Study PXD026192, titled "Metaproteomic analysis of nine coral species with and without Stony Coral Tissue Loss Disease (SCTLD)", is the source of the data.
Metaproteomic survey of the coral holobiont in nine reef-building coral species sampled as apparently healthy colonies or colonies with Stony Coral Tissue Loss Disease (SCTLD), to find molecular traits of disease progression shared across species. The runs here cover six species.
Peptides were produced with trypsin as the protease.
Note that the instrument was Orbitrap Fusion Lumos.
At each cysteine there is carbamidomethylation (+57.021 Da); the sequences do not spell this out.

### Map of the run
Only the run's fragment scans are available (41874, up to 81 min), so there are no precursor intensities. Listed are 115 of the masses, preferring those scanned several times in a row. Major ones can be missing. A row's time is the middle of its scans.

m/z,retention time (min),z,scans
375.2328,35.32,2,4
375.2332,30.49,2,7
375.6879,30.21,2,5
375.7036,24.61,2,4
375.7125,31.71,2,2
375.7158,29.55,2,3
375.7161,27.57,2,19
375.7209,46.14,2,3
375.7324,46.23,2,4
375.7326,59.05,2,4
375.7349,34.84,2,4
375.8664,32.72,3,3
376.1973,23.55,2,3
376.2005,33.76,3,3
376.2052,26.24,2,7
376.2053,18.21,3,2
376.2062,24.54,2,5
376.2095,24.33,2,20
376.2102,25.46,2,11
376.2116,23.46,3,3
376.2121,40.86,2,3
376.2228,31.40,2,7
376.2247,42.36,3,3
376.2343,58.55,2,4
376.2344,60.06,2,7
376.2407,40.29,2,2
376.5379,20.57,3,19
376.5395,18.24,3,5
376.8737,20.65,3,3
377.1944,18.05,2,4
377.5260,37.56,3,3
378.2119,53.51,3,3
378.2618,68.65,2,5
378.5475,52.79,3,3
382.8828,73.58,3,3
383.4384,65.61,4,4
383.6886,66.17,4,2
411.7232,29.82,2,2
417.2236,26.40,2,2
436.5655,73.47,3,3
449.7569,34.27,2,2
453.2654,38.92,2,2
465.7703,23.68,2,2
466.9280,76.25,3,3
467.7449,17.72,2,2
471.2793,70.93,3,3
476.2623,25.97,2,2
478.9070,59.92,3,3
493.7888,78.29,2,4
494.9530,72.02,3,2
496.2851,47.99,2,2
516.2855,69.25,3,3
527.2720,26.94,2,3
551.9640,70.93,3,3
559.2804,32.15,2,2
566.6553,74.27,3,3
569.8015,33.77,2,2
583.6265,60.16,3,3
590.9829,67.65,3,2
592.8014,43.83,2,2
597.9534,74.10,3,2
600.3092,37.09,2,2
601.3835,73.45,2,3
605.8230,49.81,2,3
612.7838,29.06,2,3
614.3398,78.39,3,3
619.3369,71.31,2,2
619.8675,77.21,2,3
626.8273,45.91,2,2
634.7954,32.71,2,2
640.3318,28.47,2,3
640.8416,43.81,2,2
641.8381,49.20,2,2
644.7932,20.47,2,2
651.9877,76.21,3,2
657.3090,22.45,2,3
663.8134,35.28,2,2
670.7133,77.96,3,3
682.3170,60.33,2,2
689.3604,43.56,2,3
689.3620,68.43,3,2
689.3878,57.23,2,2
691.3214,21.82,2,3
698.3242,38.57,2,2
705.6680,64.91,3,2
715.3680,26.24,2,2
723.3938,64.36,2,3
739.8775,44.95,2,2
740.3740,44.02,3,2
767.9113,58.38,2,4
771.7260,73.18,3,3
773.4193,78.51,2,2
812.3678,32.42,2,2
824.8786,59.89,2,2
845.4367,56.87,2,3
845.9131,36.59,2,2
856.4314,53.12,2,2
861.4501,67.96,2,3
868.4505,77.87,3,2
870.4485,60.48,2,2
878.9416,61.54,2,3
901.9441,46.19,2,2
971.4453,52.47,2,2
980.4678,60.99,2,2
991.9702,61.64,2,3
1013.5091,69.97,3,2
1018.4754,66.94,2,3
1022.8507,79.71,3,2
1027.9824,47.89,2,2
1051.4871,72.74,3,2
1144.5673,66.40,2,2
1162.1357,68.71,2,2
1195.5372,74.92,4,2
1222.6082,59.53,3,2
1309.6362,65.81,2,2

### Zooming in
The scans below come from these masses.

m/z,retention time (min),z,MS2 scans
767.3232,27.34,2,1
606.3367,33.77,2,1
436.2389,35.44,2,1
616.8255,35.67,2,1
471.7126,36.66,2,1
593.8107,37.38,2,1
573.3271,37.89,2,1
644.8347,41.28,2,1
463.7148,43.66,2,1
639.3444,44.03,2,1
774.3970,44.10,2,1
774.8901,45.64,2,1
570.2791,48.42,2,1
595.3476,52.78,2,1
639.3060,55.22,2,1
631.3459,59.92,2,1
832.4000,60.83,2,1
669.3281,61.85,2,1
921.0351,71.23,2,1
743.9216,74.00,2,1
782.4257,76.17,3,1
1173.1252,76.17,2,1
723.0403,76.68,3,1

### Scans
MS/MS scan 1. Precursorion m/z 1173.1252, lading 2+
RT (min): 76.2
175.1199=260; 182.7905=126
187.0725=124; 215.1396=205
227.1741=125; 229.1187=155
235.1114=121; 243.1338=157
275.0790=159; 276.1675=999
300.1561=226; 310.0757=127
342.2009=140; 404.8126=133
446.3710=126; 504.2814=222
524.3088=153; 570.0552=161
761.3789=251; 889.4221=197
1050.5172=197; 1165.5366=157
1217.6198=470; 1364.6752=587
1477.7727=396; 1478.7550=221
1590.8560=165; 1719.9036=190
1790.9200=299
Ion assignments:
y1 175.1199
EG internal 187.0725
a2 215.1396
LL internal 227.1741
DI internal 229.1187
b2 243.1338
y2 276.1675
b3 300.1561
y4 504.2814
y7 761.3789
y8 889.4221
y11 1217.6198
y12 1364.6752
y13 1477.7727
y14 1590.8560
y15 1719.9036
y16 1790.9200
Rank 1: IEGVGVAELLFNTIQAADIDTR
P(correct): 99%

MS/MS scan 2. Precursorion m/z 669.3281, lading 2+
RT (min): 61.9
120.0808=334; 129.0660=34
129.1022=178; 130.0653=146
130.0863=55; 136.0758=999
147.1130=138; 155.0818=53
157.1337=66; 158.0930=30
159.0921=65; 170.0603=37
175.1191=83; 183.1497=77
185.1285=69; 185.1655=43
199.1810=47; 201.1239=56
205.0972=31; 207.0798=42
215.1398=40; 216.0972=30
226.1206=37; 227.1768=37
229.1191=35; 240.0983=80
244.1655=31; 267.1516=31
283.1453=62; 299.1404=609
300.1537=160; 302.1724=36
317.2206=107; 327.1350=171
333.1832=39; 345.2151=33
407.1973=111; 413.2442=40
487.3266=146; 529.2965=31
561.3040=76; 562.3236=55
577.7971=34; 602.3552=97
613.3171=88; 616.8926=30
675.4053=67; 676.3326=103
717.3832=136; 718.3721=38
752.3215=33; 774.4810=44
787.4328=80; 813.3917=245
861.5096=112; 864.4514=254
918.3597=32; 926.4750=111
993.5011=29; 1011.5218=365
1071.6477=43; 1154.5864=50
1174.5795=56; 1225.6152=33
Ion assignments:
imm(F) 120.0808
y1-H2O 129.1022
y1-NH3 130.0863
imm(Y) 136.0758
y1 147.1130
y5^2 244.1655
a2 299.1404
y3 317.2206
b2 327.1350
y5 487.3266
y6 602.3552
y7 717.3832
y8 864.4514
y9-H2O 993.5011
y9 1011.5218
y10 1174.5795
Rank 1: YYFFDDGLGLK
P(correct): 99%

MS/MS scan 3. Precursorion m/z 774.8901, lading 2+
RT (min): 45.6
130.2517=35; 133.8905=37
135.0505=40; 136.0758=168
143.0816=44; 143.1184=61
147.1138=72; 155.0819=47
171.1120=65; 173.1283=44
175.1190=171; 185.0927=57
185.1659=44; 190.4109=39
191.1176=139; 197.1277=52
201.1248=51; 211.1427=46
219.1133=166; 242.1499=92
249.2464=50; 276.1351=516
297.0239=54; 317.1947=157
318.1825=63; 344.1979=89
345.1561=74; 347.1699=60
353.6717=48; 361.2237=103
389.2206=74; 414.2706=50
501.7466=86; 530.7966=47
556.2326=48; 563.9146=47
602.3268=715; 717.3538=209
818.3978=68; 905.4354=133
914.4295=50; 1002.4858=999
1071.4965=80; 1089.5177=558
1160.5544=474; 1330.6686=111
Ion assignments:
AA internal 143.0816
GL-CO internal 143.1184
GL internal 171.1120
LS-CO internal 173.1283
y1 175.1190
SP internal 185.0927
a2 191.1176
LS internal 201.1248
b2 219.1133
b3 276.1351
y3 317.1947
FGL internal 318.1825
a4 361.2237
b4 389.2206
y6 602.3268
y7 717.3538
y8 818.3978
y12 1160.5544
y14 1330.6686
Rank 1: AFGLSSPATN(+0.98)GLDAAR
P(correct): 99%

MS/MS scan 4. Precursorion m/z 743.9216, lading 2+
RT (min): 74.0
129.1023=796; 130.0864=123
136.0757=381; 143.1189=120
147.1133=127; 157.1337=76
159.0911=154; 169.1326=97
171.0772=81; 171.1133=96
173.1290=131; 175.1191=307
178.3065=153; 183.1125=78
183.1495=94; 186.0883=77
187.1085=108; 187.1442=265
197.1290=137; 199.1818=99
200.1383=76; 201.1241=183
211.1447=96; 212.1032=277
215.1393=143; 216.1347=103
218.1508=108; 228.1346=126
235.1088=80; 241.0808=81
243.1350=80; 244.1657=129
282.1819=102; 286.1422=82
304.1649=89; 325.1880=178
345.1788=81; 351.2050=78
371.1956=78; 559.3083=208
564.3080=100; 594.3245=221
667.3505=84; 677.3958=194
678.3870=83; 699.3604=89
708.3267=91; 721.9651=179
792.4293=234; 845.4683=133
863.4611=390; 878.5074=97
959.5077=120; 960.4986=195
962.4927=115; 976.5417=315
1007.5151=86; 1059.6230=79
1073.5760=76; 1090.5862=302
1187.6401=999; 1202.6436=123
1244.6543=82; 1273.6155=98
Ion assignments:
y1 175.1191
b2 187.1085
b3-H2O 282.1819
y2 304.1649
IPN internal 325.1880
y4 564.3080
y10^2 594.3245
y5 677.3958
b7-NH3 678.3870
y6 792.4293
y7 863.4611
y8-NH3 959.5077
y8 976.5417
y9-NH3 1073.5760
y9 1090.5862
y10 1187.6401
Rank 1: VSIPNLADLIFER
P(correct): 99%

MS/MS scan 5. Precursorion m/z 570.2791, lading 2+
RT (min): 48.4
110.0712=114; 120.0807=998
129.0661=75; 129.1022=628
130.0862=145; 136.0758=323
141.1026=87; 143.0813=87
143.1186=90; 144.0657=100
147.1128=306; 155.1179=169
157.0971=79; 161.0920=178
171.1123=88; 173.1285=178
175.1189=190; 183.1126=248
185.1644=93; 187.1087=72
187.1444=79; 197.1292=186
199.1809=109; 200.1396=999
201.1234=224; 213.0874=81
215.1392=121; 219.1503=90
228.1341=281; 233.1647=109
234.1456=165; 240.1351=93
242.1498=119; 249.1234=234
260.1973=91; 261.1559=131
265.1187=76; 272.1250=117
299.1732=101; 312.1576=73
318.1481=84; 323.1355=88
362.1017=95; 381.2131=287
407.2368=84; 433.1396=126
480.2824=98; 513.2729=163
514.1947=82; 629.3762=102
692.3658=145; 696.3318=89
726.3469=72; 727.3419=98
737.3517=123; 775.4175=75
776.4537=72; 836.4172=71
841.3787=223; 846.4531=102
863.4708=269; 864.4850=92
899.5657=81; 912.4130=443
Ion assignments:
imm(F) 120.0807
y1-H2O 129.1022
y1-NH3 130.0862
y1 147.1128
a2 200.1396
b2 228.1341
y2 234.1456
b3 299.1732
DMD internal 362.1017
y3 381.2131
ADMD internal 433.1396
y4 480.2824
y6 726.3469
y7 841.3787
y8 912.4130
Rank 1: NLADMDVFSK
P(correct): 90%

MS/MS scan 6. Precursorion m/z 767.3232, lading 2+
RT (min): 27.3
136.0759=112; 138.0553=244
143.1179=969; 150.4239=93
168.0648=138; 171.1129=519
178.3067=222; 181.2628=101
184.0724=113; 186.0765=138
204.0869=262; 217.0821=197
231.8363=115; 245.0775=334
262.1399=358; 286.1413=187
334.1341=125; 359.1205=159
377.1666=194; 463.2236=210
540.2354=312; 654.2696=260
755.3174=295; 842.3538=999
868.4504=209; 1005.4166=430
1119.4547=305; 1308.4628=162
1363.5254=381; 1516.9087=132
Ion assignments:
imm(Y) 136.0759
a2 143.1179
b2 171.1129
DE-CO internal 217.0821
DE internal 245.0775
y2 262.1399
b3 286.1413
DEN internal 359.1205
y3 377.1666
y4 540.2354
y6 755.3174
y7 842.3538
y8 1005.4166
y9 1119.4547
y11 1363.5254
Rank 1: AVDENYSSQYN(+0.98)DK
P(correct): 99%

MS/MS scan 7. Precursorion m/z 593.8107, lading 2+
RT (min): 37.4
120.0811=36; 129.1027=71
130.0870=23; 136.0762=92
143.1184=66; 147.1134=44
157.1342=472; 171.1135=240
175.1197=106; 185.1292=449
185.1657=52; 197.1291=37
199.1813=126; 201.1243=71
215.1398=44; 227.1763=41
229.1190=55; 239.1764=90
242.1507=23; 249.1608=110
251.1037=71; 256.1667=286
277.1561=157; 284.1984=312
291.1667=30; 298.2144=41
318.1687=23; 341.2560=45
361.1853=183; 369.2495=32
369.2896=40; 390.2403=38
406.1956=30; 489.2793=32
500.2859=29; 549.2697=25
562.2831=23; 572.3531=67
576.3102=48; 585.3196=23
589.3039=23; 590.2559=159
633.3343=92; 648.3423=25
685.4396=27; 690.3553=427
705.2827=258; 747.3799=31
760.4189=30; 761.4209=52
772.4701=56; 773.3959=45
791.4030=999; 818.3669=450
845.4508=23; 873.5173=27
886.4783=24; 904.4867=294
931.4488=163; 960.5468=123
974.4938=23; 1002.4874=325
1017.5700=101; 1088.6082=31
Ion assignments:
a2 157.1342
y1 175.1197
b2 185.1292
b3 256.1667
IAI internal 298.2144
a4 341.2560
y3 361.1853
b4 369.2495
y5 590.2559
y6 705.2827
y7 818.3669
y8 931.4488
y9 1002.4874
Rank 1: AIAILDNDGER
P(correct): 99%

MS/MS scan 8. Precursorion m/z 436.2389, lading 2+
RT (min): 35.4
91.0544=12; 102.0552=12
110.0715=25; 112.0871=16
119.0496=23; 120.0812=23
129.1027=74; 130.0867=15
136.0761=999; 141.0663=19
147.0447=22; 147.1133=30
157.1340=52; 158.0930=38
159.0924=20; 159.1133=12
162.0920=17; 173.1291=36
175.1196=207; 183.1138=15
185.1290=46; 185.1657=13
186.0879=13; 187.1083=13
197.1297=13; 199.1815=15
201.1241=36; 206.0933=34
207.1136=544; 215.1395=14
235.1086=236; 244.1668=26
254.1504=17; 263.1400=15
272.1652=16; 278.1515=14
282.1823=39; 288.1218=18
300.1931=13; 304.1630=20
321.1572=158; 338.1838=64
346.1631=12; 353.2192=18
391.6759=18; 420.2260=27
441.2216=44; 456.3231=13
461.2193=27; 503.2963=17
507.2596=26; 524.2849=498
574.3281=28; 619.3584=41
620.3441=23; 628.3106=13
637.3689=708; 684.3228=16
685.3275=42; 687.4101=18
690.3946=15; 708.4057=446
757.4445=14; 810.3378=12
Ion assignments:
imm(R-NH3) 112.0871
imm(Y) 136.0761
AL-CO internal 157.1340
y1-NH3 158.0930
SV-CO internal 159.1133
LS-CO internal 173.1291
y1 175.1196
LS-H2O internal 183.1138
AL internal 185.1290
SV internal 187.1083
LS internal 201.1241
a2 207.1136
b2 235.1086
VY internal 263.1400
LSV-H2O internal 282.1823
LSV internal 300.1931
y2-NH3 321.1572
y2 338.1838
y3-NH3 420.2260
y4-NH3 507.2596
y4 524.2849
y5-H2O 619.3584
y5-NH3 620.3441
y5 637.3689
y6-H2O 690.3946
y6 708.4057
Rank 1: YALSVYR
P(correct): 95%

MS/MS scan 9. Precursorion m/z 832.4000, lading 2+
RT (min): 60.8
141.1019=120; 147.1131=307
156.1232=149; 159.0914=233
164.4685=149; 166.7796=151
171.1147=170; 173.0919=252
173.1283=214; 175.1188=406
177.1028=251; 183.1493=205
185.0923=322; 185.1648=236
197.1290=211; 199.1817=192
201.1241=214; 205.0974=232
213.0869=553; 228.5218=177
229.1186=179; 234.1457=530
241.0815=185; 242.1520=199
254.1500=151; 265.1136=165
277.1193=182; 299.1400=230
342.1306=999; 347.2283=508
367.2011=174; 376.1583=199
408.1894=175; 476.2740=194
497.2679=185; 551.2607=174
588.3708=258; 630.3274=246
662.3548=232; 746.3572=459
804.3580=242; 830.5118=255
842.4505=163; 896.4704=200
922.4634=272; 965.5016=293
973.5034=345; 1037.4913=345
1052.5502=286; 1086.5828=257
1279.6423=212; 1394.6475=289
Ion assignments:
y1 147.1131
imm(W) 159.0914
b2 173.0919
y2 234.1457
a3 242.1520
PDE internal 342.1306
y3 347.2283
y4 476.2740
y5 662.3548
y12^2 746.3572
y7 922.4634
y8-CH4SO 973.5034
y8 1037.4913
y9-CH4SO 1086.5828
y10 1279.6423
y11 1394.6475
Rank 1: ATPDEIDM(+15.99)LWELSK
P(correct): 99%

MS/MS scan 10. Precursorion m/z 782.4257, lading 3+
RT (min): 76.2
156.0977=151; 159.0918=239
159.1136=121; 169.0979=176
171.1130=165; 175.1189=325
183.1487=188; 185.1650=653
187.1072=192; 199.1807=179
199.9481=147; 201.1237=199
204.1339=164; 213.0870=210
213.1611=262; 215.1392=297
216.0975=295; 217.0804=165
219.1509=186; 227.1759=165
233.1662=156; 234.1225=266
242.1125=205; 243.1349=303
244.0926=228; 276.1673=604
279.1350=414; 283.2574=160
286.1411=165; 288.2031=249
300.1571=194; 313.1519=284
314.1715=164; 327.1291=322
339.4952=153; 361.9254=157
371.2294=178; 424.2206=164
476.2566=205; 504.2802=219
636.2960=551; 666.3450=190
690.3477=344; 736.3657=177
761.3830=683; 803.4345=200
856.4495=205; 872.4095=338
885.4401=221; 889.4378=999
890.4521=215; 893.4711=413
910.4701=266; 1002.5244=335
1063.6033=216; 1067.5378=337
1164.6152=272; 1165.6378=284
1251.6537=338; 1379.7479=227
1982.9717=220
The same neutral mass as scan 1, at another charge and at about the same time. Shared peaks include scan 1's b2, b3, y1, y2, y4, y7 and y8.
Ion assignments:
y1 175.1189
a2 215.1392
b2 243.1349
y2 276.1673
EGV internal 286.1411
b3 300.1571
AEL internal 314.1715
y4 504.2802
y6 690.3477
y7 761.3830
y8-NH3 872.4095
y8 889.4378
y9 1002.5244
Rank 1: IEGVGVAELLFNTIQAADIDTR
P(correct): 90%

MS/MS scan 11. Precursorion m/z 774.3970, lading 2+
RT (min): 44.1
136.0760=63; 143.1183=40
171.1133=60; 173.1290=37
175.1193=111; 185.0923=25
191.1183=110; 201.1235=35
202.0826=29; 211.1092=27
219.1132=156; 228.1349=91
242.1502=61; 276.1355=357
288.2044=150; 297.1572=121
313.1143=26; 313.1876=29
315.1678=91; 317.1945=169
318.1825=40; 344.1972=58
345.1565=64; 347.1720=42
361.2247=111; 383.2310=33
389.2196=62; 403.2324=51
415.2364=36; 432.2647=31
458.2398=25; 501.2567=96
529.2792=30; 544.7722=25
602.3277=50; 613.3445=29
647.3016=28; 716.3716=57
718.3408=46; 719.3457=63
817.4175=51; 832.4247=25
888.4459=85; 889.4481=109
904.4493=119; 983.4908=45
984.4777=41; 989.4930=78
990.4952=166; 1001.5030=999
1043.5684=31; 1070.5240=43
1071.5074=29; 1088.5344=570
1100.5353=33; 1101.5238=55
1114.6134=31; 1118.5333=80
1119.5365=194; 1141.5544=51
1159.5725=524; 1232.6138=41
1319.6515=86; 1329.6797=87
Against scan 3, the neutral mass is about 0.99 Da lighter. Recurring here: scan 3's b2, b3, b4, y1, y3 and y6. Moved by the same mass: that scan's y7 to 716.3716, y8 to 817.4175, y12 to 1159.5725, y14 to 1329.6797.
Ion assignments:
y1 175.1193
a2 191.1183
b2 219.1132
b3 276.1355
y3 317.1945
FGL internal 318.1825
a4 361.2247
b4 389.2196
b5-H2O 458.2398
y6 602.3277
y7 716.3716
y8 817.4175
b9 832.4247
y12-H2O 1141.5544
y12 1159.5725
y14 1329.6797
Rank 1: AFGLSSPATNGLDAAR
P(correct): 99%

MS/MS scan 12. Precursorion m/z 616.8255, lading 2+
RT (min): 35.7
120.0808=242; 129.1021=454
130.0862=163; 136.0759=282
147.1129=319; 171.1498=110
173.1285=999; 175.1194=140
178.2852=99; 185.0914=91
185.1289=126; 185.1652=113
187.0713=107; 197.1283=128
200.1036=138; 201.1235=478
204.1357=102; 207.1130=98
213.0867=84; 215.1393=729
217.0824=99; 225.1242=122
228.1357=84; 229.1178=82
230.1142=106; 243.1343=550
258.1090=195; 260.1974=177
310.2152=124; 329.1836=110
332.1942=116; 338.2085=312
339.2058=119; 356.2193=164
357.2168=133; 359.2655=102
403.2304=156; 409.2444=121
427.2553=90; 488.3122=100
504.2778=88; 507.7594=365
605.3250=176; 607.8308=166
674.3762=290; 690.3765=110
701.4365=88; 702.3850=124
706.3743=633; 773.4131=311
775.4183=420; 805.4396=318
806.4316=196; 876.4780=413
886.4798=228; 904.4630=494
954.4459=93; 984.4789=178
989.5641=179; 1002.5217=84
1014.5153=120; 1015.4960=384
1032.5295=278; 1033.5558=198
Ion assignments:
y1-H2O 129.1021
y1-NH3 130.0862
y1 147.1129
a2 173.1285
b2 201.1235
y2 260.1974
b3 329.1836
y3 359.2655
y4 488.3122
y9-H2O^2 507.7594
y6 674.3762
y7 775.4183
y8 904.4630
y9-H2O 1014.5153
y9-NH3 1015.4960
y9 1032.5295
Rank 1: SLQETGEEVLK
P(correct): 99%

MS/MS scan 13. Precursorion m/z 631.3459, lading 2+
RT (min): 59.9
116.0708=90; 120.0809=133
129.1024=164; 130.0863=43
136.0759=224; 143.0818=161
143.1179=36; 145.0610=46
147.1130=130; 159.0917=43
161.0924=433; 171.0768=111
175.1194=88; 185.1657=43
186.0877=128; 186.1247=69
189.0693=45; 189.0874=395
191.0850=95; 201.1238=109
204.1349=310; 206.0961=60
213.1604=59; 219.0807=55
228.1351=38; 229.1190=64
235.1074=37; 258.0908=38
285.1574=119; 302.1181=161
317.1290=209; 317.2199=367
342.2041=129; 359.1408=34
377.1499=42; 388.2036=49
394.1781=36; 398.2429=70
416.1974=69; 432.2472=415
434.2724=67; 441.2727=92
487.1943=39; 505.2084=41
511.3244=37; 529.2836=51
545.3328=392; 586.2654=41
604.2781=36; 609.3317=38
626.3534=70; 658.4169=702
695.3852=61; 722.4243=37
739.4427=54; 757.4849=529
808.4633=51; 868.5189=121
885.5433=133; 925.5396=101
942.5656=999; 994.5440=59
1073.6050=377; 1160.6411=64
Ion assignments:
y1-H2O 129.1024
y1-NH3 130.0863
y1 147.1130
a2 161.0924
b2-H2O 171.0768
VL-CO internal 185.1657
GQ internal 186.0877
y2-H2O 186.1247
MG internal 189.0693
b2 189.0874
SM-CO internal 191.0850
LD-CO internal 201.1238
y2 204.1349
VL internal 213.1604
SM internal 219.0807
QV internal 228.1351
LD internal 229.1190
GQV internal 285.1574
b3-H2O 302.1181
MGQ internal 317.1290
y3 317.2199
LLD internal 342.2041
b4-H2O 359.1408
b4 377.1499
GQVL internal 398.2429
MGQV internal 416.1974
y4 432.2472
y8-H2O^2 434.2724
VLLD internal 441.2727
b5-H2O 487.1943
b5 505.2084
y5 545.3328
b6-H2O 586.2654
b6 604.2781
y6 658.4169
y7 757.4849
y8-NH3 868.5189
y8 885.5433
y9-NH3 925.5396
y9 942.5656
y10 1073.6050
y11 1160.6411
Rank 1: TSMGQVLLDLGK
P(correct): 99%

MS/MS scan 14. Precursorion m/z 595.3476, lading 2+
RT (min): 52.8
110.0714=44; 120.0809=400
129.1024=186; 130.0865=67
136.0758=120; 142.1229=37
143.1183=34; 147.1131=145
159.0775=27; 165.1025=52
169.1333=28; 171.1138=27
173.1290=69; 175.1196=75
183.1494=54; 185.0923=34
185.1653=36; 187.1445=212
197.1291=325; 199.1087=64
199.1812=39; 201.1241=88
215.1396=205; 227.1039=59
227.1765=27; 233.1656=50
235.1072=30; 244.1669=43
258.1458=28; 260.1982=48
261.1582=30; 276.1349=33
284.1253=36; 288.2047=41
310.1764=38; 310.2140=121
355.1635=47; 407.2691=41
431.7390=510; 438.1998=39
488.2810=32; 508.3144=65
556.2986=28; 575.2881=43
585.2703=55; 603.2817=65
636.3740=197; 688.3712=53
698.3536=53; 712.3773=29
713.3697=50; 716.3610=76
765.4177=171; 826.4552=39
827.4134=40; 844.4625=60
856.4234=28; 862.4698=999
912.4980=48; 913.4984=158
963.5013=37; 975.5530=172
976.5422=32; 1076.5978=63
Ion assignments:
imm(F) 120.0809
y1-H2O 129.1024
y1-NH3 130.0865
y1 147.1131
a2 187.1445
b2-H2O 197.1291
PE-CO internal 199.1087
b2 215.1396
PE internal 227.1039
FL-CO internal 233.1656
y2 260.1982
FL internal 261.1582
PEG internal 284.1253
y6-NH3^2 310.1764
b3-H2O 310.2140
PEGA internal 355.1635
y3 407.2691
y8^2 431.7390
y9^2 488.2810
y4 508.3144
PEGATF internal 603.2817
y6 636.3740
y7 765.4177
y8-H2O 844.4625
y8 862.4698
y9 975.5530
y10 1076.5978
Rank 1: LTLPEGATFLK
P(correct): 99%

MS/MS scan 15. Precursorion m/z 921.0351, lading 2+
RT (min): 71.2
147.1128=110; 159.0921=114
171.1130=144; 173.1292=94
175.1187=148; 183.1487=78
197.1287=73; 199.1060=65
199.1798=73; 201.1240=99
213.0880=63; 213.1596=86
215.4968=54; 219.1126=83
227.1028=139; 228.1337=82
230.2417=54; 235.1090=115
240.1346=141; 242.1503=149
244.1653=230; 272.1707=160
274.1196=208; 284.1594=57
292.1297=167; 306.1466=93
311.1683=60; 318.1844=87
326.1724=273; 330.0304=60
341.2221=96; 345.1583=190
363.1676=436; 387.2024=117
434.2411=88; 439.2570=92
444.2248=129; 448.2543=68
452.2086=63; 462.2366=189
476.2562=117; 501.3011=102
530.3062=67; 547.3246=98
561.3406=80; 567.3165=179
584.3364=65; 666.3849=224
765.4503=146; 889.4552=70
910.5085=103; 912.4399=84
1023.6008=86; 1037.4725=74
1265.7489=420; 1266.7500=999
Ion assignments: none made
Rank 1: no reliable match

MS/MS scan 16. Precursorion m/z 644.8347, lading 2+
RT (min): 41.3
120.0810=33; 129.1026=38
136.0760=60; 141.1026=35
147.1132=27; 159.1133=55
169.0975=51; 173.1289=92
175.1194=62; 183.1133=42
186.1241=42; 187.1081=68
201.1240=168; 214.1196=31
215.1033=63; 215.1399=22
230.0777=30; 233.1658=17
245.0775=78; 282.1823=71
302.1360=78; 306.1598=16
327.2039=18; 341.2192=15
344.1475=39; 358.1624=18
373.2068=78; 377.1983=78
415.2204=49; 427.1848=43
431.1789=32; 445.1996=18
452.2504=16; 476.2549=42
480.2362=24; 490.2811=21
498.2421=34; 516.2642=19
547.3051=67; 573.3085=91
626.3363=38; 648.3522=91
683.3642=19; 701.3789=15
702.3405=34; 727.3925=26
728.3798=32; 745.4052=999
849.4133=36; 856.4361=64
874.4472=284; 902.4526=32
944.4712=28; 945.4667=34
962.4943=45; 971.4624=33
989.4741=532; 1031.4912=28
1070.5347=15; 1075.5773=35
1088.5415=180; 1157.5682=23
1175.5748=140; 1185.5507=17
Ion assignments: none made
Rank 1: none found

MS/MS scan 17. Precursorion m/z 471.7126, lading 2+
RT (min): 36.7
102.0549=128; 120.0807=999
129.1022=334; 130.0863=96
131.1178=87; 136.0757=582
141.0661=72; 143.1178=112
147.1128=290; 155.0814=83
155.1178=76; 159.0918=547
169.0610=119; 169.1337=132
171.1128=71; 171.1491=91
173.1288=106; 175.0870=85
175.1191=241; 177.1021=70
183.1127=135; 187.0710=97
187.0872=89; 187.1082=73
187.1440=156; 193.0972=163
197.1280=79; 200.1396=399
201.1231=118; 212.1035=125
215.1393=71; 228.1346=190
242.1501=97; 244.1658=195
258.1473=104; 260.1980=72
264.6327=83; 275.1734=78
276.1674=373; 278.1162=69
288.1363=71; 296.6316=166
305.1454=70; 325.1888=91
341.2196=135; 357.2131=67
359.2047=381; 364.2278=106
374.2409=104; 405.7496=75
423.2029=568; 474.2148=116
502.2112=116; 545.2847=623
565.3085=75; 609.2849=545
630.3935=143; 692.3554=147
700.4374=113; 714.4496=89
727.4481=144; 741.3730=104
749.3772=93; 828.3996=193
Ion assignments:
a1 102.0549
imm(F) 120.0807
imm(W) 159.0918
b2-H2O 169.0610
y1 175.1191
b2 187.0710
y2 276.1674
y4-NH3^2 296.6316
y4^2 305.1454
y3-CH4SO 359.2047
y3 423.2029
b4-H2O 502.2112
y4-CH4SO 545.2847
y4 609.2849
y5-CH4SO 692.3554
y6-CH4SO 749.3772
Rank 1: EGFWM(+15.99)TR
P(correct): 98%

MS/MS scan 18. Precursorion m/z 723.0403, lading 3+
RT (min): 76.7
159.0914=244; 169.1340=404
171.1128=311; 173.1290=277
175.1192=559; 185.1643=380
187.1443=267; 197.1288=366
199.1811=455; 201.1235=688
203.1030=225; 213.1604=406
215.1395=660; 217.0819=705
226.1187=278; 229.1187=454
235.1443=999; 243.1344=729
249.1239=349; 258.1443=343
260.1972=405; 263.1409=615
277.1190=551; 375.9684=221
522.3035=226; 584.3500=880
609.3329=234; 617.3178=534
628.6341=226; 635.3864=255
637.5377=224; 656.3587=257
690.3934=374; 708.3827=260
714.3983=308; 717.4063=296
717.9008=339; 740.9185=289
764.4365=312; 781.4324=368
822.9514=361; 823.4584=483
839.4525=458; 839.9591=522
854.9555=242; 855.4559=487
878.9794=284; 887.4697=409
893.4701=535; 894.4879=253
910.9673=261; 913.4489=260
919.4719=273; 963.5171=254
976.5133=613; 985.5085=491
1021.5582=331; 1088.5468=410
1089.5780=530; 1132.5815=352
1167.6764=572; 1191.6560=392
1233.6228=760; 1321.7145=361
Ion assignments:
y1 175.1192
b2 217.0819
y4 522.3035
y5 635.3864
y12^2 717.4063
y6 764.4365
y13^2 781.4324
y14-CH4SO^2 822.9514
y14-CH4SO^2 13C 823.4584
y14^2 854.9555
y14^2 13C 855.4559
y15-CH4SO^2 887.4697
y7 893.4701
y15-NH3^2 910.9673
y15^2 919.4719
y8 1021.5582
y10 1191.6560
Rank 1: TDLEM(+15.99)QIEGLKEELAYLR
P(correct): 99%

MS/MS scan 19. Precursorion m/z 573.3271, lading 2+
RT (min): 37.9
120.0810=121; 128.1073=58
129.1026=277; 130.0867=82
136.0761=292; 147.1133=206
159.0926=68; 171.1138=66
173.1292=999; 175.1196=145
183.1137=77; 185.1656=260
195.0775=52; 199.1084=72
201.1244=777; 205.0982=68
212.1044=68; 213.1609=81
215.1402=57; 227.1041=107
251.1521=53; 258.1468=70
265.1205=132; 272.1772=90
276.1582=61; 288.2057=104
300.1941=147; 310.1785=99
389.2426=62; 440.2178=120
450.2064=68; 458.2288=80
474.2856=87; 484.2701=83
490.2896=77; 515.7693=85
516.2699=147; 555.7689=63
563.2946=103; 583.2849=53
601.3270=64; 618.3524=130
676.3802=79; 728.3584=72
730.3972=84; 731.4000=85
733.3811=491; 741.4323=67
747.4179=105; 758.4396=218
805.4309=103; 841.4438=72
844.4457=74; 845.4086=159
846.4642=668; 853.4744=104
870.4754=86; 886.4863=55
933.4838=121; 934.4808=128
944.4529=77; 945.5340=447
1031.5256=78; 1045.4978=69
Ion assignments:
y1-H2O 129.1026
y1-NH3 130.0867
y1 147.1133
a2 173.1292
b2-H2O 183.1137
LV-CO internal 185.1656
b2 201.1244
LV internal 213.1609
TI internal 215.1402
y2-H2O 258.1468
y2 276.1582
b3 300.1941
y3 389.2426
IDQT internal 458.2288
y4 490.2896
y5-NH3 601.3270
y5 618.3524
y6 733.3811
y7 846.4642
b8-NH3 853.4744
y8 945.5340
Rank 1: SLVIDQTIEK
P(correct): 99%

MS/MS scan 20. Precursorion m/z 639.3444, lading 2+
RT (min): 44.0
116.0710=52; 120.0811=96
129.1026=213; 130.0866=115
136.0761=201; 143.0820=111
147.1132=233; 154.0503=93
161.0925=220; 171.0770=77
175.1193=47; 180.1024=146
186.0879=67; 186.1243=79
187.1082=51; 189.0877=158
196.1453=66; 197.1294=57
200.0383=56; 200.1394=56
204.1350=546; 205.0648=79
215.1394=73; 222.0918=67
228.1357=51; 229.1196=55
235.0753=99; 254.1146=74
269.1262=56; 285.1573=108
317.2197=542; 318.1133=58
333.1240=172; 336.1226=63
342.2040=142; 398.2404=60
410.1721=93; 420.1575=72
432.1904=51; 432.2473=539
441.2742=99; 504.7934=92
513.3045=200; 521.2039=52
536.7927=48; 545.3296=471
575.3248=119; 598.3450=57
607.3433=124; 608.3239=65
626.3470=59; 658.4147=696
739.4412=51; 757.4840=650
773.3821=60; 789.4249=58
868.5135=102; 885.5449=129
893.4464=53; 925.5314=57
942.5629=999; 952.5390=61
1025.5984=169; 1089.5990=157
Relative to scan 13, the neutral mass is about 16.00 Da heavier. Recurring here: scan 13's y2, y3, y4, y5, y6, y7, y8 and y9. Moved by the same mass: that scan's b5 to 521.2039, y10 to 1089.5990.
Ion assignments:
y1-H2O 129.1026
y1-NH3 130.0866
y1 147.1132
a2 161.0925
b2-H2O 171.0770
GQ internal 186.0879
y2-H2O 186.1243
y2-NH3 187.1082
b2 189.0877
QV-CO internal 200.1394
y2 204.1350
M(+15.99)G internal 205.0648
QV internal 228.1357
LD internal 229.1196
SM(+15.99) internal 235.0753
GQV internal 285.1573
y3 317.2197
b3-H2O 318.1133
M(+15.99)GQ internal 333.1240
b3 336.1226
LLD internal 342.2040
GQVL internal 398.2404
SM(+15.99)GQ internal 420.1575
M(+15.99)GQV internal 432.1904
y4 432.2473
VLLD internal 441.2742
b5 521.2039
y10-NH3^2 536.7927
y5 545.3296
precursor-CH4SO^2 607.3433
y6 658.4147
y7 757.4840
y8-NH3 868.5135
y8 885.5449
y9-NH3 925.5314
y9 942.5629
y10-CH4SO 1025.5984
y10 1089.5990
Rank 1: TSM(+15.99)GQVLLDLGK
P(correct): 99%

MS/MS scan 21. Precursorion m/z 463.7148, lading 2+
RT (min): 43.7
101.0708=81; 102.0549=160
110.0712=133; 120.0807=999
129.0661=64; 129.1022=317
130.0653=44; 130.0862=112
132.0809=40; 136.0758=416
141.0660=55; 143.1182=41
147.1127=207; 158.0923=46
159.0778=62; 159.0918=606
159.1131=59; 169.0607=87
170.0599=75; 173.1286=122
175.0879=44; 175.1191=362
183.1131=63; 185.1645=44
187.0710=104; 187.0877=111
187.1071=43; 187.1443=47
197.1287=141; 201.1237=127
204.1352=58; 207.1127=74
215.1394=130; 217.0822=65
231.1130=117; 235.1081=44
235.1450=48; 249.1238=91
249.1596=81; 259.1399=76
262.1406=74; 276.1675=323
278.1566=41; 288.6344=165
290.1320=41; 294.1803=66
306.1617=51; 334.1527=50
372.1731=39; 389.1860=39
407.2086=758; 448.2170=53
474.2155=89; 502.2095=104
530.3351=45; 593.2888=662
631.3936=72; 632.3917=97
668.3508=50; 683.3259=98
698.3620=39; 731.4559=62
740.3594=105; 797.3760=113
Compared with scan 17, the neutral mass is about 16.00 Da lighter. The peaks in common include scan 17's b2, y1 and y2. Shifted by that mass: that scan's y3 to 407.2086, y4 to 593.2888.
Ion assignments:
a1 102.0549
imm(F) 120.0807
y1-NH3 158.0923
a2 159.0778
imm(W) 159.0918
b2-H2O 169.0607
y1 175.1191
b2 187.0710
y2-NH3 259.1399
y2 276.1675
y4-NH3^2 288.6344
y3 407.2086
b4-H2O 502.2095
y4 593.2888
y5 740.3594
y6 797.3760
Rank 1: EGFWMTR
P(correct): 99%

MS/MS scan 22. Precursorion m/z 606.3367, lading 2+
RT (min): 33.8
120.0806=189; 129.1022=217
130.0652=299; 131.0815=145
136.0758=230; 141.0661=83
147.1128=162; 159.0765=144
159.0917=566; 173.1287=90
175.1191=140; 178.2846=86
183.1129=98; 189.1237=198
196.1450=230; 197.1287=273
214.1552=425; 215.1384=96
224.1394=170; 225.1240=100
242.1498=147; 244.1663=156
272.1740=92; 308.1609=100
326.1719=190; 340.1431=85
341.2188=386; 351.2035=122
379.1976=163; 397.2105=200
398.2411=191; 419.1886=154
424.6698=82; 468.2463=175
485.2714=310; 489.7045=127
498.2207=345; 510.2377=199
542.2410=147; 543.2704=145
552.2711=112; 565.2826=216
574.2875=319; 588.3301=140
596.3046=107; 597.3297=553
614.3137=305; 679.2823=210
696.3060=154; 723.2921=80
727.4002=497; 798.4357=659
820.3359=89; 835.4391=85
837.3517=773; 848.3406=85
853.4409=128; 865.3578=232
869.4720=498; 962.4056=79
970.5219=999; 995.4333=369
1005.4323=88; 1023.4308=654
Ion assignments:
y1-H2O 129.1022
y1 147.1128
LT-H2O internal 197.1287
a2 214.1552
LT internal 215.1384
b2-H2O 224.1394
b2-NH3 225.1240
b2 242.1498
y2 244.1663
b3-NH3 326.1719
y3 341.2188
b4-NH3 397.2105
y4 398.2411
b5-NH3 468.2463
b5 485.2714
y6-H2O 596.3046
precursor-H2O^2 597.3297
y6 614.3137
b7 727.4002
y8 798.4357
b9-H2O 853.4409
y9 869.4720
y10 970.5219
Rank 1: QLTAALESGPPK
P(correct): 99%

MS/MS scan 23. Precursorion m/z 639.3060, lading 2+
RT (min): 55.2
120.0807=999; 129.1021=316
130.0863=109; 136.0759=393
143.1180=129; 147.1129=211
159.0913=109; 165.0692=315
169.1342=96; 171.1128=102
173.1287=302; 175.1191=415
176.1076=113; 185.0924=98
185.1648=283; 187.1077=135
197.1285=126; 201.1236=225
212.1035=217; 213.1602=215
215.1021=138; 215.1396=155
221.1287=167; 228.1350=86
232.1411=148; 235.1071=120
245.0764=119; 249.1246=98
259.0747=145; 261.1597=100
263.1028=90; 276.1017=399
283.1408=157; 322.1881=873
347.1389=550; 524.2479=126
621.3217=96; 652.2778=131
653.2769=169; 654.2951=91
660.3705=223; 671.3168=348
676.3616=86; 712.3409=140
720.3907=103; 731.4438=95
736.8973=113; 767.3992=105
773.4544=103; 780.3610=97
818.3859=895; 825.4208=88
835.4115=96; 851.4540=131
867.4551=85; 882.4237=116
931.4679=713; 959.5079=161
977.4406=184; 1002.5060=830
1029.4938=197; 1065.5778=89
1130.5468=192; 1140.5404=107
Ion assignments:
imm(F) 120.0807
y1 175.1191
b2-CH4SO 212.1035
FS internal 235.1071
b2-NH3 259.0747
IF internal 261.1597
DF internal 263.1028
b2 276.1017
b3-CH4SO 283.1408
y2 322.1881
b3 347.1389
y4 524.2479
y5-NH3 654.2951
y5 671.3168
y6 818.3859
y7 931.4679
y8 1002.5060
Rank 1: M(+15.99)QAIFFSDFR
P(correct): 99%

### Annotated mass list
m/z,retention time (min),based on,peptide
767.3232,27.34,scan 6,AVDENYSSQYN(+0.98)DK
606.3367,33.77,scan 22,QLTAALESGPPK
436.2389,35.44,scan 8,YALSVYR
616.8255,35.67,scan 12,SLQETGEEVLK
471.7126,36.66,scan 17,EGFWM(+15.99)TR
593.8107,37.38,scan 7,AIAILDNDGER
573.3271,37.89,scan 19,SLVIDQTIEK
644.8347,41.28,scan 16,unlabelled
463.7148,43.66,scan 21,EGFWMTR
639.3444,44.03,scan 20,TSM(+15.99)GQVLLDLGK
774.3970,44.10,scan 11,AFGLSSPATNGLDAAR
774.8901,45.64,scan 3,AFGLSSPATN(+0.98)GLDAAR
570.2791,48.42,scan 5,NLADMDVFSK
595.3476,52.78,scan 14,LTLPEGATFLK
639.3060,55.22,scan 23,M(+15.99)QAIFFSDFR
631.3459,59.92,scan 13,TSMGQVLLDLGK
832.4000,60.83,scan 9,ATPDEIDM(+15.99)LWELSK
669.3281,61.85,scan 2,YYFFDDGLGLK
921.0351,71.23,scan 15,unlabelled
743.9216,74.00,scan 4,VSIPNLADLIFER
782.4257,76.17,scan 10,IEGVGVAELLFNTIQAADIDTR
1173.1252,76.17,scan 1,IEGVGVAELLFNTIQAADIDTR
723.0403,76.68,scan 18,TDLEM(+15.99)QIEGLKEELAYLR